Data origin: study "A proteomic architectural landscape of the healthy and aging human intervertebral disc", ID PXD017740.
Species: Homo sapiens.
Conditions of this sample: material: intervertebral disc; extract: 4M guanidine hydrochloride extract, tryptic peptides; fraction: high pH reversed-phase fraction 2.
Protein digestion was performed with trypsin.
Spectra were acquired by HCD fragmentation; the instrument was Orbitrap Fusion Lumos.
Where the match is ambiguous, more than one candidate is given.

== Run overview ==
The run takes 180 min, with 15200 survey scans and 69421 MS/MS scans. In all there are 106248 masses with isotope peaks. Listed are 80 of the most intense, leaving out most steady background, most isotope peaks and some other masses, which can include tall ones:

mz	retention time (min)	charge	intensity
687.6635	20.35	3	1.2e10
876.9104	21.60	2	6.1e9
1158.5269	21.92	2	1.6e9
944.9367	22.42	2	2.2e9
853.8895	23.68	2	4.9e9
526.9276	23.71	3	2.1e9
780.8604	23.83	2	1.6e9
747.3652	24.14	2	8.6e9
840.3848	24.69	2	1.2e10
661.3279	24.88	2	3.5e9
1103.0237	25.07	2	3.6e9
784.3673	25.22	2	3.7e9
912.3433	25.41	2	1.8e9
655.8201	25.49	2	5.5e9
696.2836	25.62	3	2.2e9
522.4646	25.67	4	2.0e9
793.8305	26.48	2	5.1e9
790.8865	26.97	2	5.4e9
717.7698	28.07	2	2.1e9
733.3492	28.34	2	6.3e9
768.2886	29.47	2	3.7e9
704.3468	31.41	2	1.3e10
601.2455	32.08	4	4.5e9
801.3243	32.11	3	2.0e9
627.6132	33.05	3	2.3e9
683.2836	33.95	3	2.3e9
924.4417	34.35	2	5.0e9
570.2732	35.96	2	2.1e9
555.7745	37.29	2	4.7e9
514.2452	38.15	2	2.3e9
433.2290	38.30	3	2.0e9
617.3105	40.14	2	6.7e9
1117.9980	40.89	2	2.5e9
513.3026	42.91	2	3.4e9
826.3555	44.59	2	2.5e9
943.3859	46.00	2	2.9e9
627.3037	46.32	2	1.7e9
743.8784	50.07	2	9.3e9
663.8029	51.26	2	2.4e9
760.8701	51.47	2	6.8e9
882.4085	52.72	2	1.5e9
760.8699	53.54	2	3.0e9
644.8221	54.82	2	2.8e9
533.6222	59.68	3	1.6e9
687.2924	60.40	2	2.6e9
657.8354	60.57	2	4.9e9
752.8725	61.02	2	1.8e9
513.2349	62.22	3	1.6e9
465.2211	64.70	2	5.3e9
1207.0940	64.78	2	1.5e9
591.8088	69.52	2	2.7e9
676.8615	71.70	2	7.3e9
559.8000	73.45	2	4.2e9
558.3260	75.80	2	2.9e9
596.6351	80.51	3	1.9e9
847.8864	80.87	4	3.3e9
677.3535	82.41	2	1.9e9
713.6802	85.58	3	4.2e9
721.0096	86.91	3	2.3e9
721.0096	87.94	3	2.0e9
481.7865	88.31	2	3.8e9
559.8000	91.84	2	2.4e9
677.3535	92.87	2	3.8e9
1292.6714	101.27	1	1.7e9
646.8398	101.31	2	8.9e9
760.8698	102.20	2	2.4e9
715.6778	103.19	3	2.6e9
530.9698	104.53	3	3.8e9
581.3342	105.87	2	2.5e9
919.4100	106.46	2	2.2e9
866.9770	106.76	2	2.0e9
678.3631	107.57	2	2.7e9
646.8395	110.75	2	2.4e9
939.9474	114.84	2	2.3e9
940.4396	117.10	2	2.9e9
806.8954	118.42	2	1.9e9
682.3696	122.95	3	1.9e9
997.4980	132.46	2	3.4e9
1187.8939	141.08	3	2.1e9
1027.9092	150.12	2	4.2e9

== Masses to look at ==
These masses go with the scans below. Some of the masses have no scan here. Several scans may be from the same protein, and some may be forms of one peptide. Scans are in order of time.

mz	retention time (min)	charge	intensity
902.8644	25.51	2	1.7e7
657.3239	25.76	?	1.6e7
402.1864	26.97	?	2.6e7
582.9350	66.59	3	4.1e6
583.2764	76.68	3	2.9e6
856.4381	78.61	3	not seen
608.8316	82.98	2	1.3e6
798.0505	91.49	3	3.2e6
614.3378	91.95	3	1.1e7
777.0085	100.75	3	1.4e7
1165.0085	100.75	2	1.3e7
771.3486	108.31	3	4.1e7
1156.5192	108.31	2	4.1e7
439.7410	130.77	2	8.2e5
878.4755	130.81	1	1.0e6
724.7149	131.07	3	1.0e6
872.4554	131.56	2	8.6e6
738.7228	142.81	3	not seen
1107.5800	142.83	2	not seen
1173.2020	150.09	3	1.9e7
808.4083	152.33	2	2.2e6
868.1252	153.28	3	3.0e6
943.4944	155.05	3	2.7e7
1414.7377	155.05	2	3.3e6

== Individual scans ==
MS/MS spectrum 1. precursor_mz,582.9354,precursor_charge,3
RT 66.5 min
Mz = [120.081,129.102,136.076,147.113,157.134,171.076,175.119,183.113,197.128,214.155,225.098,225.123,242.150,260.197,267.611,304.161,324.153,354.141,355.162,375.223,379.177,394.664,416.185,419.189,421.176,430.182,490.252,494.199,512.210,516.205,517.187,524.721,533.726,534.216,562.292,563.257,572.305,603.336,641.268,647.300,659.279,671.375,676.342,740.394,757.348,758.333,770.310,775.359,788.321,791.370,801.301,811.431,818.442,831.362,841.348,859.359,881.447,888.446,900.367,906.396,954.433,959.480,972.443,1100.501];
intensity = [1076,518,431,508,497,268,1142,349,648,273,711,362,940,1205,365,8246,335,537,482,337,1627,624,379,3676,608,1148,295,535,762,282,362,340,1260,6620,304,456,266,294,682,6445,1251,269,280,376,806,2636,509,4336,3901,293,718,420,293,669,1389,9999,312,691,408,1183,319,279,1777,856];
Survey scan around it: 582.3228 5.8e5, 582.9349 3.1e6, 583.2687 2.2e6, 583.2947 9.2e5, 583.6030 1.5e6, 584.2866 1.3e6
Shortlist:
  SHEGTFEAIQLDDER (firm)
Marked peaks: Imm-F at 120.081, y1 at 175.119, internal-IQ-CO at 214.155, b2 at 225.098, internal-IQ at 242.150, y4 2+ at 267.611, y2 at 304.161, y5 2+ at 324.153, b3 at 354.141, y6-H2O 2+ at 379.177, b7 2+ at 394.664, y3 at 419.189, b8-H2O 2+ at 421.176, b8 2+ at 430.182, b5-H2O at 494.199, b5 at 512.210, y4-H2O at 516.205, y4-NH3 at 517.187, y4 at 534.216, b6-H2O at 641.268, y5 at 647.300, b6 at 659.279, y6-H2O at 757.348, y6-NH3 at 758.333, b7-H2O at 770.310, y6 at 775.359, b7 at 788.321, a8 at 831.362, b8-H2O at 841.348, b8 at 859.359, y7 at 888.446, b9-H2O at 954.433, y8 at 959.480, b9 at 972.443, b10 at 1100.501

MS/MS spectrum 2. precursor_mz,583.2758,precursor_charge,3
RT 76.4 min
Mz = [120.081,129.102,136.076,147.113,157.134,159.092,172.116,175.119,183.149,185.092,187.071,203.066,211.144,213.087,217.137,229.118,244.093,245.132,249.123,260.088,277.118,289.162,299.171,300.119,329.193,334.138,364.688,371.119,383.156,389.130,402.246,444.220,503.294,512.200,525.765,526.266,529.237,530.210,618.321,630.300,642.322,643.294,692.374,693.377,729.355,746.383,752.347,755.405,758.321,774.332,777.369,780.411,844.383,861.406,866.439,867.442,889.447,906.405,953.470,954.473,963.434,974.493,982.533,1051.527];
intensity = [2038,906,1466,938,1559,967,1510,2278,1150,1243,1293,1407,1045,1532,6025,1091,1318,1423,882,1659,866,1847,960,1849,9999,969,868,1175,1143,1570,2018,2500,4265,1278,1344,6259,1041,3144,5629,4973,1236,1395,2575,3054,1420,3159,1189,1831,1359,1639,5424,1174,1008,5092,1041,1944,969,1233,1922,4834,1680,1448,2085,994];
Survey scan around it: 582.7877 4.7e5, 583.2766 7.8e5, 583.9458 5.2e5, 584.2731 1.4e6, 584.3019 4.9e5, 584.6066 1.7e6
Shortlist:
  MLPDSTEIDQDTINR (firm)
Marked peaks: y1 at 175.119, a2 at 217.137, b2 at 245.132, y2 at 289.162, internal-PDS at 300.119, y6-H2O 2+ at 364.688, y3 at 402.246, y4 at 503.294, internal-PDSTE at 530.210, y5 at 618.321, internal-PDSTEI at 643.294, y6-NH3 at 729.355, y6 at 746.383, y13 2+ at 752.347, b7 at 774.332, y7-NH3 at 844.383, y7 at 861.406, y8 at 974.493

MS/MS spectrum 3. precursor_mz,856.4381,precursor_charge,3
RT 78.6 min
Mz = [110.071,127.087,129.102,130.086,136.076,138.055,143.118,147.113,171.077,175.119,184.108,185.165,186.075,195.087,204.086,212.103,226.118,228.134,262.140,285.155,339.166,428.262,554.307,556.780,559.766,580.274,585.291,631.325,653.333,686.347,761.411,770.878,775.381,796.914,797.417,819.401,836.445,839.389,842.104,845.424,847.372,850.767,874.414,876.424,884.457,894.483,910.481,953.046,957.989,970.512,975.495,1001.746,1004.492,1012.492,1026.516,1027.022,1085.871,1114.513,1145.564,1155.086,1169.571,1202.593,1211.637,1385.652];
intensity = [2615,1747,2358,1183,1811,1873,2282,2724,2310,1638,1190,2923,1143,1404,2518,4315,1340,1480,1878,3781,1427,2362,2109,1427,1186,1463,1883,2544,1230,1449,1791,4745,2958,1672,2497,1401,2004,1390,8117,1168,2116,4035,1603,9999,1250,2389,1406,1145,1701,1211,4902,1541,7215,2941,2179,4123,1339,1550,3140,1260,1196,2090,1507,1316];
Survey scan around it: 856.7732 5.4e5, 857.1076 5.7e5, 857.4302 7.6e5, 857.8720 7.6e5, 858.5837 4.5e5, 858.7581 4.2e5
Shortlist:
  SK[+43.0058]GTVHFAVVITDGHVTGSPC[+57.0215]GGIK (good)
Marked peaks: Imm-H at 110.071, y1-H2O at 129.102, y1-NH3 at 130.086, y1 at 147.113, internal-GGI at 228.134, y11 2+ at 556.780, y12 2+ at 585.291, y6 at 631.325, b6 at 653.333, y8 at 775.381, b15 2+ at 796.914, b15 2+ iso1 at 797.417, precursor-NH3 3+ at 850.767, y9 at 876.424, y18 2+ at 884.457, y19 2+ at 957.989, b9 at 970.512, y10 at 975.495, y20 2+ at 1026.516, y20 2+ iso1 at 1027.022, b23-H2O 2+ at 1145.564, y23 2+ at 1155.086, y12 at 1169.571, b24-NH3 2+ at 1202.593, y14 at 1385.652

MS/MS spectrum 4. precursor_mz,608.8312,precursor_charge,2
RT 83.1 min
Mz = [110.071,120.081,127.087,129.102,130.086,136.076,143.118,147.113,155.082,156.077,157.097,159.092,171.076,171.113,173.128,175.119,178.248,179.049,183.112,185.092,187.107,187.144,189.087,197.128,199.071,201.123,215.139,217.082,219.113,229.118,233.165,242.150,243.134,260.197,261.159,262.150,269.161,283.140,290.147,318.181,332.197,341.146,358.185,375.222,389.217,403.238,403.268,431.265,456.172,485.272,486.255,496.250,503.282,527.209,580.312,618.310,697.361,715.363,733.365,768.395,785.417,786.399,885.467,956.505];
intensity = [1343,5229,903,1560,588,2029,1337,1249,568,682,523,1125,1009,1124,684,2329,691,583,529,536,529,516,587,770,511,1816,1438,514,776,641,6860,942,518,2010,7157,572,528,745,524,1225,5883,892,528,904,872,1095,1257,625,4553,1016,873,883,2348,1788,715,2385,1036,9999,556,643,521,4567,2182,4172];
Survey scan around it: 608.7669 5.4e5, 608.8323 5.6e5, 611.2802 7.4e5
Shortlist:
  LFAVAPN[+0.9840]QN[+0.9840]LK (firm)
Marked peaks: Imm-F at 120.081, y1-H2O at 129.102, y1-NH3 at 130.086, internal-AV-CO at 143.118, y1 at 147.113, internal-AV at 171.113, internal-N[+0.9840]L-CO at 201.123, internal-FA at 219.113, internal-N[+0.9840]L at 229.118, a2 at 233.165, internal-AVA at 242.150, y2 at 260.197, b2 at 261.159, internal-FAV at 318.181, b3 at 332.197, internal-PN[+0.9840]Q at 341.146, y6 2+ at 358.185, y3 at 375.222, internal-FAVA at 389.217, a4 at 403.268, b4 at 431.265, internal-PN[+0.9840]QN[+0.9840] at 456.172, y4-H2O at 485.272, y4-NH3 at 486.255, y4 at 503.282, y5 at 618.310, b7-NH3 at 697.361, y6 at 715.363, y7 at 786.399, y8 at 885.467, y9 at 956.505

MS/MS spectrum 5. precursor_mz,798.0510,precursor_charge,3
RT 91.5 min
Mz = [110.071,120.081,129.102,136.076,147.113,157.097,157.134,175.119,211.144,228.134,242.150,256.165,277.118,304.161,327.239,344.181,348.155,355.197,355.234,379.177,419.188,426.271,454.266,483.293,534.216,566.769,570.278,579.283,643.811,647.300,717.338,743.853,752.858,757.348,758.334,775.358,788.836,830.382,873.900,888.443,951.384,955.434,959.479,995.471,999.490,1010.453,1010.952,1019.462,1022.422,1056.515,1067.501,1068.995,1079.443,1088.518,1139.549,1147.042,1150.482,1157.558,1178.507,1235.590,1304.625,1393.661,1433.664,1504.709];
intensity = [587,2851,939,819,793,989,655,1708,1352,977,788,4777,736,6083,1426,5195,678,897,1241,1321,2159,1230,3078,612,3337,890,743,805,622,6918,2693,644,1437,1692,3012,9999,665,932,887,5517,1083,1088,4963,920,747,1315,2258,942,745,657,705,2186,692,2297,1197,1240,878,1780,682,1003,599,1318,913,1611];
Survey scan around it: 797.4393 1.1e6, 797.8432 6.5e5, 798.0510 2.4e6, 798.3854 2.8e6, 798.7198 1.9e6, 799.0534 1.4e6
Compared with scan 1, the neutral mass is about 645.35 Da heavier. Recurring here: scan 1's y1, y2, y3, y4, y5, y6, y7 and y8. Moved by the same mass, divided by the ion's charge: scan 1's b3 to 999.490 (b9 here), b5 to 1157.558 (b11 here), b6 to 1304.625 (b12 here), b7 to 1433.664 (b13 here), b7 2+ to 717.338 (b13 2+ here).
Shortlist:
  VGVVQYSHEGTFEAIQLDDER (firm)
Marked peaks: Imm-H at 110.071, Imm-F at 120.081, a2 at 129.102, Imm-Y at 136.076, b2 at 157.097, y1 at 175.119, internal-VQ at 228.134, internal-IQ at 242.150, b3 at 256.165, internal-FE at 277.118, y2 at 304.161, a4 at 327.239, internal-FEA at 348.155, b4 at 355.234, y6-H2O 2+ at 379.177, y3 at 419.188, internal-AIQL at 426.271, b5 at 483.293, y4 at 534.216, b11-H2O 2+ at 570.278, b11 2+ at 579.283, b12-H2O 2+ at 643.811, y5 at 647.300, b13 2+ at 717.338, b14-H2O 2+ at 743.853, b14 2+ at 752.858, y6-H2O at 757.348, y6-NH3 at 758.334, y6 at 775.358, y14 2+ at 830.382, y15 2+ at 873.900, y7 at 888.443, y16 2+ at 955.434, y8 at 959.479, b9 at 999.490, y17-H2O 2+ at 1010.453, y17-NH3 2+ at 1010.952, y17 2+ at 1019.462, b10 at 1056.515, y18 2+ at 1068.995, y9 at 1088.518, b11-H2O at 1139.549, y20 2+ at 1147.042, b11 at 1157.558, y10 at 1235.590, b12 at 1304.625, y12 at 1393.661, b13 at 1433.664, b14 at 1504.709

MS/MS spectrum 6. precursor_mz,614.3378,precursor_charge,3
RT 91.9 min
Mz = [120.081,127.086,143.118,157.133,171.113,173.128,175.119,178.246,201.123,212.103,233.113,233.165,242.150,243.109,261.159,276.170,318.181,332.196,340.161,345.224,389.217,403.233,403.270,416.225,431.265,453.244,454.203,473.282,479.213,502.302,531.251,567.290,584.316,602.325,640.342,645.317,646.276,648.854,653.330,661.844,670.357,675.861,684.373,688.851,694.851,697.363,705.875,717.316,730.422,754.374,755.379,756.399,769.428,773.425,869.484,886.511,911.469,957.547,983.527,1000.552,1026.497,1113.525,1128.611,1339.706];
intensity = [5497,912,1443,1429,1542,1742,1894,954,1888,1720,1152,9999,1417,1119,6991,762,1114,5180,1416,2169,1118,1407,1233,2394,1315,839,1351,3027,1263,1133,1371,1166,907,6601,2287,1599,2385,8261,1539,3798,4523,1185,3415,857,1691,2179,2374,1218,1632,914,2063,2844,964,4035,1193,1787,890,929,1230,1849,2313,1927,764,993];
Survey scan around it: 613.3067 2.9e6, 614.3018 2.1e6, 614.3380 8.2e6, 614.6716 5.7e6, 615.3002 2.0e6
Shortlist: no confident match

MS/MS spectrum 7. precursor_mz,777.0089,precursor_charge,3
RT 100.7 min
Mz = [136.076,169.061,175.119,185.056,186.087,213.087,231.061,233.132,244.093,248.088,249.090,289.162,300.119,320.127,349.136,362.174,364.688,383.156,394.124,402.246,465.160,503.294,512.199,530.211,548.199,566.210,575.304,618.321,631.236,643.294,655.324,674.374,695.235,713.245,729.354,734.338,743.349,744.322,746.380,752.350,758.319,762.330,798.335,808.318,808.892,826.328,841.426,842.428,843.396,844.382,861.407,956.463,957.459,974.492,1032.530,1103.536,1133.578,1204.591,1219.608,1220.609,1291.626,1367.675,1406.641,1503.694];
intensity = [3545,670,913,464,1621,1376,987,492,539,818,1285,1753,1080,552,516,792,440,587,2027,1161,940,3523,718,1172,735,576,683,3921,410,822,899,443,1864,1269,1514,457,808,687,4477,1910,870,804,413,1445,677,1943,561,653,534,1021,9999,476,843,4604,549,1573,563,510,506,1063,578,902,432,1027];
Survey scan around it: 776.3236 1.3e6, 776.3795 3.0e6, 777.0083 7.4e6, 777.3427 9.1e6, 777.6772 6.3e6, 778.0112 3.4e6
Relative to scan 2, this peptide measures about 581.20 Da heavier. Recurring here: scan 2's y2, y3, y4, y5, y6, y7, y8 and y13 2+. Moved by the same mass: that scan's b2 to 826.328 (b7 here).
Shortlist:
  N[+0.9840]DYATM[+15.9949]LPDSTEIDQDTINR (firm)
Marked peaks: Imm-Y at 136.076, y1 at 175.119, internal-PD at 213.087, b2 at 231.061, internal-DQ at 244.093, internal-TM[+15.9949] at 249.090, y2 at 289.162, internal-PDS at 300.119, internal-ATM[+15.9949] at 320.127, internal-TM[+15.9949]L at 362.174, y6-H2O 2+ at 364.688, b3 at 394.124, y3 at 402.246, b4 at 465.160, y4 at 503.294, internal-PDSTE at 530.211, b5-H2O at 548.199, b5 at 566.210, y5 at 618.321, internal-PDSTEI at 643.294, b6-H2O at 695.235, b6 at 713.245, y6-NH3 at 729.354, y13-H2O 2+ at 743.349, y6 at 746.380, y13 2+ at 752.350, b7-CH4SO at 762.330, a7 at 798.335, b7-H2O at 808.318, y14 2+ at 808.892, b7 at 826.328, y7-H2O at 843.396, y7-NH3 at 844.382, y7 at 861.407, y8-NH3 at 957.459, y8 at 974.492, y9 at 1103.536, y10 at 1204.591, y12 at 1406.641, y13 at 1503.694

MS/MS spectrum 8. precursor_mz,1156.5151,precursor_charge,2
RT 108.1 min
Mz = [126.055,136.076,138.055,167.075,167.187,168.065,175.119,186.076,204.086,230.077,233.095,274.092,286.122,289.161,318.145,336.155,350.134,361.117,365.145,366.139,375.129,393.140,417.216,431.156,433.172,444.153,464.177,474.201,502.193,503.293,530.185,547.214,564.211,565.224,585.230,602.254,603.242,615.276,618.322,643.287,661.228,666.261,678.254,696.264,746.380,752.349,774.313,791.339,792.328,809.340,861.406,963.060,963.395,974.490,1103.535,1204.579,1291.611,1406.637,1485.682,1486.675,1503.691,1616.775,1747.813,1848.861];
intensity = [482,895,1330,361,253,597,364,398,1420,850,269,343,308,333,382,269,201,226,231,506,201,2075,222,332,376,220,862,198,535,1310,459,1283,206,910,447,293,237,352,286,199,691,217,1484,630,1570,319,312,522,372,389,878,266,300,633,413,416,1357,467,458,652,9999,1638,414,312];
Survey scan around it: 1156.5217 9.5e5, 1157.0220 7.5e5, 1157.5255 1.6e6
Compared with scan 2, this peptide measures about 564.21 Da heavier. The peaks in common include that scan's y1, y2, y4, y5, y6, y7, y8 and y13 2+.
Shortlist:
  NDYATMLPDSTEIDQDTINR (firm)
Marked peaks: Imm-Y at 136.076, y1 at 175.119, b2 at 230.077, internal-TM at 233.095, y2 at 289.161, internal-YAT-H2O at 318.145, internal-YAT at 336.155, internal-DYA at 350.134, a3 at 365.145, b3-H2O at 375.129, b3 at 393.140, internal-ATML at 417.216, b4 at 464.177, y4 at 503.293, b5-H2O at 547.214, b5 at 565.224, y5 at 618.322, b6-H2O at 678.254, b6 at 696.264, y6 at 746.380, y13 2+ at 752.349, b7-H2O at 791.339, b7-NH3 at 792.328, y7 at 861.406, y8 at 974.490, y9 at 1103.535, y10 at 1204.579, y11 at 1291.611, y12 at 1406.637, y13-H2O at 1485.682, y13-NH3 at 1486.675, y13 at 1503.691, y14 at 1616.775, y15 at 1747.813, y16 at 1848.861

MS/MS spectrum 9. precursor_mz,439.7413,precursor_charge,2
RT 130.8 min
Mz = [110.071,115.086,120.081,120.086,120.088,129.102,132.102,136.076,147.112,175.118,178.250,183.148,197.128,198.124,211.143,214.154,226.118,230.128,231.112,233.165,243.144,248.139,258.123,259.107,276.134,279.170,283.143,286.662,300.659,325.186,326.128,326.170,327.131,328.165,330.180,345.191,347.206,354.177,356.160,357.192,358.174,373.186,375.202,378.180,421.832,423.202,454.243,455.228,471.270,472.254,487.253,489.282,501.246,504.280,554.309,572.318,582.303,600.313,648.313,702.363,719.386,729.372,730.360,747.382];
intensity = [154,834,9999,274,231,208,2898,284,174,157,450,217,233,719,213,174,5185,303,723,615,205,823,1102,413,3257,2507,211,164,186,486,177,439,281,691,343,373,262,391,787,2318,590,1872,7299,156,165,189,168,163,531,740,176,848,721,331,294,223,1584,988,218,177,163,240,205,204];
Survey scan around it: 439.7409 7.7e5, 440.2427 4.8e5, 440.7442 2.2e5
Shortlist:
  QFVPQFI (firm)
Marked peaks: Imm-F at 120.081, y1 at 132.102, internal-VP at 197.128, internal-PQ-CO at 198.124, internal-PQ at 226.118, a2 at 248.139, b2-H2O at 258.123, b2-NH3 at 259.107, b2 at 276.134, y2 at 279.170, internal-VPQ at 325.186, a3 at 347.206, b3-H2O at 357.192, b3-NH3 at 358.174, internal-PQF at 373.186, b3 at 375.202, b4-H2O at 454.243, b4-NH3 at 455.228, b4 at 472.254, y4-NH3 at 487.253, y4 at 504.280, a5 at 572.318, b5-H2O at 582.303, b5 at 600.313, a6 at 719.386, b6-H2O at 729.372, b6-NH3 at 730.360, b6 at 747.382

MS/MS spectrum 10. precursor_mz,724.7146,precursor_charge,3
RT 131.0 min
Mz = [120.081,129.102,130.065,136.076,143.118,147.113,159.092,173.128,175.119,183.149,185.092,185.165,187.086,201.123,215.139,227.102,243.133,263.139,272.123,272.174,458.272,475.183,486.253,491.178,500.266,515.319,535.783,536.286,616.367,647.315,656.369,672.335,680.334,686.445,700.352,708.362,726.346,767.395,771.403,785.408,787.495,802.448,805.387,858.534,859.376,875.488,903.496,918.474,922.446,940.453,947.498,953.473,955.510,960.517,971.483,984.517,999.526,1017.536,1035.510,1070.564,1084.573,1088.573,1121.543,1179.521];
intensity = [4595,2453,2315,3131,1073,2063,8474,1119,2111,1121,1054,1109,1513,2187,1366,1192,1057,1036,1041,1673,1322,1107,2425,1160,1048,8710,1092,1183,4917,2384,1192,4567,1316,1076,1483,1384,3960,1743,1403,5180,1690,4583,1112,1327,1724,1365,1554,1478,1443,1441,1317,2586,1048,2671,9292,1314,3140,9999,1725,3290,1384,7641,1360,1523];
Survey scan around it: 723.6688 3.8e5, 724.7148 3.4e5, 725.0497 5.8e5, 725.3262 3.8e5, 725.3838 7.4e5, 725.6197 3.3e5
Shortlist:
  EAVKN[+0.9840]LEWIAGGTWTPSALK (good)
Marked peaks: y1-H2O at 129.102, y1 at 147.113, Imm-W at 159.092, internal-PS at 185.092, y4-NH3 2+ at 201.123, internal-LE-CO at 215.139, internal-LE at 243.133, b5-H2O 2+ at 263.139, b8 2+ at 486.253, y10-H2O 2+ at 500.266, y5 at 515.319, y11-H2O 2+ at 535.783, y11-NH3 2+ at 536.286, y6 at 616.367, b6 at 656.369, b7-H2O at 767.395, b7 at 785.408, y7 at 802.448, y8 at 903.496, b8-H2O at 953.473, y9 at 960.517, b8 at 971.483, y10-H2O at 999.526, y10 at 1017.536, y11-H2O at 1070.564, b9 at 1084.573, y11 at 1088.573

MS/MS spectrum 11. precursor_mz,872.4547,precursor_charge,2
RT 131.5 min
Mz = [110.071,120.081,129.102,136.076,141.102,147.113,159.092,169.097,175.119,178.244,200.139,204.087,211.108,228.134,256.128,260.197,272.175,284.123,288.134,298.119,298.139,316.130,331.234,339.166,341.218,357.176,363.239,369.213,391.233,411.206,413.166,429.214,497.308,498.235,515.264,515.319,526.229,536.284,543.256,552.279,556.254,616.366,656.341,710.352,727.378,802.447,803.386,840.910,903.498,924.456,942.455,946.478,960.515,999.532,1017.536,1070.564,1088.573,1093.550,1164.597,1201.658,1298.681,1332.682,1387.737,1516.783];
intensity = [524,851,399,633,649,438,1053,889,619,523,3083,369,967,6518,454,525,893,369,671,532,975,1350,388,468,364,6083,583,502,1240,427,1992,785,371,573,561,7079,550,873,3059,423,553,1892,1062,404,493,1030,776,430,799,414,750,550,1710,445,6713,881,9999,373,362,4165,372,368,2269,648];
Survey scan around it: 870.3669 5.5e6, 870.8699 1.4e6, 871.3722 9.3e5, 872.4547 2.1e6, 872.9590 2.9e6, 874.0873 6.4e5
Against scan 10, the neutral mass is about 428.23 Da lighter. Recurring here: scan 10's y1, y5, y6, y7, y8, y9, y10 and y11. Shifted by that mass: scan 10's b6 to 228.134 (b2 here), b7 to 357.176 (b3 here), b8 to 543.256 (b4 here), b9 to 656.341 (b5 here).
Shortlist:
  NLEWIAGGTWTPSALK (firm)
Marked peaks: y1-H2O at 129.102, y1 at 147.113, Imm-W at 159.092, a2 at 200.139, b2-NH3 at 211.108, b2 at 228.134, internal-PSA at 256.128, y2 at 260.197, internal-TW at 288.134, internal-EW-H2O at 298.119, internal-EW at 316.130, y3 at 331.234, b3-H2O at 339.166, b3 at 357.176, internal-PSAL at 369.213, internal-LEW-H2O at 411.206, internal-LEW at 429.214, y5-H2O at 497.308, a4 at 515.264, y5 at 515.319, b4-NH3 at 526.229, b4 at 543.256, y6 at 616.366, b5 at 656.341, b6-NH3 at 710.352, b6 at 727.378, y7 at 802.447, y8 at 903.498, b9-H2O at 924.456, y9 at 960.515, y10-H2O at 999.532, y10 at 1017.536, y11-H2O at 1070.564, y11 at 1088.573, y12 at 1201.658, y13 at 1387.737, y14 at 1516.783

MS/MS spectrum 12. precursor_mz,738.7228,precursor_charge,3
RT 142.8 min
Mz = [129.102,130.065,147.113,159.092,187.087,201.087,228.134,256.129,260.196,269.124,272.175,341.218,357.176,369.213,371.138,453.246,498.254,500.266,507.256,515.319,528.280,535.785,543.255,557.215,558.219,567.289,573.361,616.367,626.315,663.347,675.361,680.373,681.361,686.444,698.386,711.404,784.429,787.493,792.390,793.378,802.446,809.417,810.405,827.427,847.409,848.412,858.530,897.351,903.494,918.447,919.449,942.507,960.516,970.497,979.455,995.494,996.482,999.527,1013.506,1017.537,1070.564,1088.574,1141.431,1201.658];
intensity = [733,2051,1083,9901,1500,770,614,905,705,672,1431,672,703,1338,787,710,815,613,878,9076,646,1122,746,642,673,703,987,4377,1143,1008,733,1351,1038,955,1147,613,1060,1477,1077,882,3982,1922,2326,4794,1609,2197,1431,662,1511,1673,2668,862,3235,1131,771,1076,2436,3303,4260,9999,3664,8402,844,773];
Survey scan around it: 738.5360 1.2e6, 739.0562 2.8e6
Compared with scan 10, this peptide measures about 42.02 Da heavier. The peaks in common include scan 10's y1, y5, y6, y7, y8, y9, y10 and y11. Moved by the same mass, divided by the ion's charge: that scan's b6 to 698.386, b7 to 827.427, b8 to 1013.506, b8 2+ to 507.256.
Shortlist:
  EAVK[+43.0058]NLEWIAGGTWTPSALK (fair)
  [+43.0058]-EAVKNLEWIAGGTWTPSALK (speculative)
These differ only in where the modification sits.
Marked peaks under the best match: y1-H2O at 129.102, y1 at 147.113, Imm-W at 159.092, b2 at 201.087, internal-NL at 228.134, internal-PSA at 256.129, y2 at 260.196, internal-NLE at 357.176, internal-PSAL at 369.213, b4-H2O at 453.246, b8-H2O 2+ at 498.254, y10-H2O 2+ at 500.266, b8 2+ at 507.256, y5 at 515.319, internal-K[+43.0058]NLE at 528.280, y11-H2O 2+ at 535.785, internal-NLEW at 543.255, b5-H2O at 567.289, y6 at 616.367, b6-H2O at 680.373, b6-NH3 at 681.361, b6 at 698.386, y7-H2O at 784.429, y7 at 802.446, b7-H2O at 809.417, b7-NH3 at 810.405, b7 at 827.427, y8 at 903.494, y9-H2O at 942.507, y9 at 960.516, b8-H2O at 995.494, b8-NH3 at 996.482, y10-H2O at 999.527, b8 at 1013.506, y10 at 1017.537, y11-H2O at 1070.564, y11 at 1088.574, y12 at 1201.658

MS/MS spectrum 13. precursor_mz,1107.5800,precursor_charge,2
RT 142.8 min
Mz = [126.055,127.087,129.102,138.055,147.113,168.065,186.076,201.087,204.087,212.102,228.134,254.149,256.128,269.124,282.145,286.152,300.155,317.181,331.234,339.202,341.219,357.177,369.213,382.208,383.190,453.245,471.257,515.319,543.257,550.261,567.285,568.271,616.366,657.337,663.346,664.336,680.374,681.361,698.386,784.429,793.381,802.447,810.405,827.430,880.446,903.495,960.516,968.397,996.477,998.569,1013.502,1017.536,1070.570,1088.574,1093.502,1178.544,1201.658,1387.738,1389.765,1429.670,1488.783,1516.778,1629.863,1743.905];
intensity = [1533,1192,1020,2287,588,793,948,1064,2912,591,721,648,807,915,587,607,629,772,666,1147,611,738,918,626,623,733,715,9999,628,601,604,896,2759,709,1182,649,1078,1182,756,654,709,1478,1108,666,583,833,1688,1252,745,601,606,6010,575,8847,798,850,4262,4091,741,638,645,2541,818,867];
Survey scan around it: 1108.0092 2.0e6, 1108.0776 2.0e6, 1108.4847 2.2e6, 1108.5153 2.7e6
Compared with scan 10, the neutral mass is about 42.02 Da heavier. Recurring here: scan 10's y1, y5, y6, y7, y8, y9, y10 and y11. Moved by the same mass: that scan's b6 to 698.386, b7 to 827.430, b8 to 1013.502.
Shortlist:
  EAVK[+43.0058]NLEWIAGGTWTPSALK (good)
Marked peaks: y1-H2O at 129.102, y1 at 147.113, b2 at 201.087, internal-NL at 228.134, internal-PSA at 256.128, b3-H2O at 282.145, internal-K[+43.0058]N at 286.152, b3 at 300.155, y3 at 331.234, internal-NLE at 357.177, internal-PSAL at 369.213, b4-H2O at 453.245, b4 at 471.257, y5 at 515.319, internal-NLEW at 543.257, b5-H2O at 567.285, b5-NH3 at 568.271, y6 at 616.366, b6-H2O at 680.374, b6-NH3 at 681.361, b6 at 698.386, y7-H2O at 784.429, y7 at 802.447, b7-NH3 at 810.405, b7 at 827.430, y8 at 903.495, y9 at 960.516, b8-NH3 at 996.477, b8 at 1013.502, y10 at 1017.536, y11-H2O at 1070.570, y11 at 1088.574, y12 at 1201.658, y13 at 1387.738, y14 at 1516.778, y15 at 1629.863, y16 at 1743.905

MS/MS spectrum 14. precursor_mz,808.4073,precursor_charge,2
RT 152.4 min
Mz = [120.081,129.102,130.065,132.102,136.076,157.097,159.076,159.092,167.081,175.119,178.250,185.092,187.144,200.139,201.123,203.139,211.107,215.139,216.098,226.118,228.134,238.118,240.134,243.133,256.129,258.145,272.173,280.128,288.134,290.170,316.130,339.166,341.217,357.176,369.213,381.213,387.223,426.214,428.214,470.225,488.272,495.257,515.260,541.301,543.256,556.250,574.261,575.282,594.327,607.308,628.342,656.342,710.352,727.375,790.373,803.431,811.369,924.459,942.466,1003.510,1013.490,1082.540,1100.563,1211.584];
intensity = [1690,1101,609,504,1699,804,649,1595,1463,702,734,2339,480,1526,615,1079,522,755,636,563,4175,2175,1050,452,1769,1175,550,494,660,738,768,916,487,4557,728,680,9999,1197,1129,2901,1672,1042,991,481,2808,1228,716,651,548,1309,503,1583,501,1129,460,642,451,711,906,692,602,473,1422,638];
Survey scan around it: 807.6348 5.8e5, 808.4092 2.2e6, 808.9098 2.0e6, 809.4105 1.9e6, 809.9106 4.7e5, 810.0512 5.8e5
Compared with scan 11, the neutral mass is about 128.09 Da lighter. Recurring here: that scan's b2, b3, b4, b5 and b6. Moved by the same mass: that scan's y2 to 132.102 (y1 here), y3 to 203.139 (y2 here), y5 to 387.223 (y4 here), y6 to 488.272 (y5 here).
Shortlist:
  NLEWIAGGTWTPSAL (firm)
Marked peaks: y1 at 132.102, internal-PS-CO at 157.097, internal-GT at 159.076, Imm-W at 159.092, internal-PS-H2O at 167.081, internal-PS at 185.092, a2 at 200.139, y2 at 203.139, b2-NH3 at 211.107, internal-LE-CO at 215.139, internal-GGT at 216.098, b2 at 228.134, internal-PSA-H2O at 238.118, internal-LE at 243.133, internal-PSA at 256.129, internal-TW at 288.134, y3 at 290.170, internal-EW at 316.130, b3-H2O at 339.166, b3 at 357.176, y4-H2O at 369.213, y4 at 387.223, y5 at 488.272, a4 at 515.260, b4 at 543.256, a5 at 628.342, b5 at 656.342, b6-NH3 at 710.352, b6 at 727.375, b9-H2O at 924.459, b9 at 942.466, b11-H2O at 1211.584

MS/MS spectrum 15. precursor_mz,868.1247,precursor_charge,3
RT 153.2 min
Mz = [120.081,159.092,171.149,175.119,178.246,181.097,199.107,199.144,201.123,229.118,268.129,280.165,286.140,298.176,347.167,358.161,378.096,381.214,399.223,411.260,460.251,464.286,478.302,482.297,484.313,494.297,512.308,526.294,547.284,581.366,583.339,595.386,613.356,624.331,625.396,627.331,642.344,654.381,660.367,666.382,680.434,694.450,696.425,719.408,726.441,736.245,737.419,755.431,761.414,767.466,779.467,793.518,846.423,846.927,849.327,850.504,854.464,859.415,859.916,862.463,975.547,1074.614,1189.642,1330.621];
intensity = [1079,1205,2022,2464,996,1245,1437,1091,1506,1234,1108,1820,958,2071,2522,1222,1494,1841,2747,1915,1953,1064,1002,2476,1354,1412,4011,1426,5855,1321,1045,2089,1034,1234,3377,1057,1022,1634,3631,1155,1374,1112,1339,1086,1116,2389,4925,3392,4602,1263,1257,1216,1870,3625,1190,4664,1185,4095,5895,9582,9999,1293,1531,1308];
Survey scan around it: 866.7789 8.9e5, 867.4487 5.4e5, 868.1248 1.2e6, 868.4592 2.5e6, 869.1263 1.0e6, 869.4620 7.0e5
Shortlist:
  VVP[+15.9949]TVLALGSDVDMDVLTTLSLGDR (fair)
  VVPTVLALGSDVDM[+15.9949]DVLTTLSLGDR (speculative)
These differ only in where the modification sits.
Marked peaks under the best match: a2 at 171.149, y1 at 175.119, b2 at 199.144, internal-TV at 201.123, internal-LGD at 286.140, y3 at 347.167, y7 2+ at 381.214, y4 at 460.251, a5 at 484.313, b5-H2O at 494.297, b5 at 512.308, y5 at 547.284, b6 at 625.396, y6 at 660.367, b7 at 696.425, y7 at 761.414, y16-H2O 2+ at 859.916, y8 at 862.463, y9 at 975.547, y10 at 1074.614, y11 at 1189.642

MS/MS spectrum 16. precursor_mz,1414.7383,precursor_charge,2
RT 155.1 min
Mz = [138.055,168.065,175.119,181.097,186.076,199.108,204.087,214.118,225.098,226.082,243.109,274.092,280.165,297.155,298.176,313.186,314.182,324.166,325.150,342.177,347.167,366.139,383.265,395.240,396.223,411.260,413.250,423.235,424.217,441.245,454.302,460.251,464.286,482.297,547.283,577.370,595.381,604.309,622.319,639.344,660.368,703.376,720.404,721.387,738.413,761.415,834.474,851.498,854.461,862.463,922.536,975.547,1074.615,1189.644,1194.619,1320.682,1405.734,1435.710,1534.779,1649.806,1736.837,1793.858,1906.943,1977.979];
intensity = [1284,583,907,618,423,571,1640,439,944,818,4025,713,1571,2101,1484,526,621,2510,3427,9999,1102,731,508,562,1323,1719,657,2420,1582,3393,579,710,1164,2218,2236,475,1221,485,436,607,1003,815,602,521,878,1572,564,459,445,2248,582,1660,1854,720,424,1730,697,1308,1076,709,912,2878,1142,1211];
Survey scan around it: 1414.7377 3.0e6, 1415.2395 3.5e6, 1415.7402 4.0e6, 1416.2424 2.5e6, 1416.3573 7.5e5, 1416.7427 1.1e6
Shortlist:
  QNVVPTVLALGSDVDMDVLTTLSLGDR (firm)
Marked peaks: y1 at 175.119, internal-PT-H2O at 181.097, internal-PT at 199.108, internal-NV at 214.118, b2-H2O at 225.098, b2-NH3 at 226.082, b2 at 243.109, internal-VPT-H2O at 280.165, internal-VPT at 298.176, internal-NVV at 313.186, a3 at 314.182, b3-H2O at 324.166, b3-NH3 at 325.150, b3 at 342.177, y3 at 347.167, internal-PTVL at 411.260, a4 at 413.250, b4-H2O at 423.235, b4-NH3 at 424.217, b4 at 441.245, y4 at 460.251, internal-PTVLA at 482.297, y5 at 547.283, internal-PTVLAL at 595.381, b6-NH3 at 622.319, b6 at 639.344, y6 at 660.368, b7-H2O at 720.404, b7-NH3 at 721.387, b7 at 738.413, y7 at 761.415, b8-NH3 at 834.474, b8 at 851.498, y8 at 862.463, b9 at 922.536, y9 at 975.547, y10 at 1074.615, y11 at 1189.644, y23 2+ at 1194.619, y12 at 1320.682, precursor-H2O 2+ at 1405.734, y13 at 1435.710, y14 at 1534.779, y15 at 1649.806, y16 at 1736.837, y17 at 1793.858, y18 at 1906.943, y19 at 1977.979

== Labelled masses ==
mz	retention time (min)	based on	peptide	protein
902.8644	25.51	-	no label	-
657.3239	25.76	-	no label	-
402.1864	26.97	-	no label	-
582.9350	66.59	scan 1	SHEGTFEAIQLDDER	COL6A2
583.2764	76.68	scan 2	MLPDSTEIDQDTINR	COL6A2
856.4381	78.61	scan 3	SK[+43.0058]GTVHFAVVITDGHVTGSPC[+57.0215]GGIK	COL6A2
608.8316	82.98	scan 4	LFAVAPN[+0.9840]QN[+0.9840]LK	COL6A2
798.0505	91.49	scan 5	VGVVQYSHEGTFEAIQLDDER	COL6A2
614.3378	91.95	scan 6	no label	-
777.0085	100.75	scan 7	N[+0.9840]DYATM[+15.9949]LPDSTEIDQDTINR	COL6A2
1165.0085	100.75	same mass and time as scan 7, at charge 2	N[+0.9840]DYATM[+15.9949]LPDSTEIDQDTINR	COL6A2
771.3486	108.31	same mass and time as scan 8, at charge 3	NDYATMLPDSTEIDQDTINR	COL6A2
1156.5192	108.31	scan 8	NDYATMLPDSTEIDQDTINR	COL6A2
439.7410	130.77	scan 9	QFVPQFI	COL6A2
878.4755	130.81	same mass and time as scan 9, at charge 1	QFVPQFI	COL6A2
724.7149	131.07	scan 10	EAVKN[+0.9840]LEWIAGGTWTPSALK	COL6A2
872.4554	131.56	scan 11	NLEWIAGGTWTPSALK	COL6A2
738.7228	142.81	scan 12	EAVK[+43.0058]NLEWIAGGTWTPSALK (uncertain)	COL6A2, if the peptide is right
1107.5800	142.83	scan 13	EAVK[+43.0058]NLEWIAGGTWTPSALK	COL6A2
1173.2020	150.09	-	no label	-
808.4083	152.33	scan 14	NLEWIAGGTWTPSAL	COL6A2
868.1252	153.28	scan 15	VVP[+15.9949]TVLALGSDVDMDVLTTLSLGDR (site uncertain)	COL6A2
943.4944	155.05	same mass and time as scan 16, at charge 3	QNVVPTVLALGSDVDMDVLTTLSLGDR	COL6A2
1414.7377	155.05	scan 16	QNVVPTVLALGSDVDMDVLTTLSLGDR	COL6A2

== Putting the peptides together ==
- Scans 1, 2, 3, 4, 5, 7, 8, 9, 10, 11, 13, 14, 15 and 16: 12 peptides of Collagen alpha-2(VI) chain (COL6A2, P12110). These scans cover residues 72-78, 150-174, 187-197, 214-233, 660-680, 689-708 and 967-993 of its 1019 residues. Scan 12 may belong here too.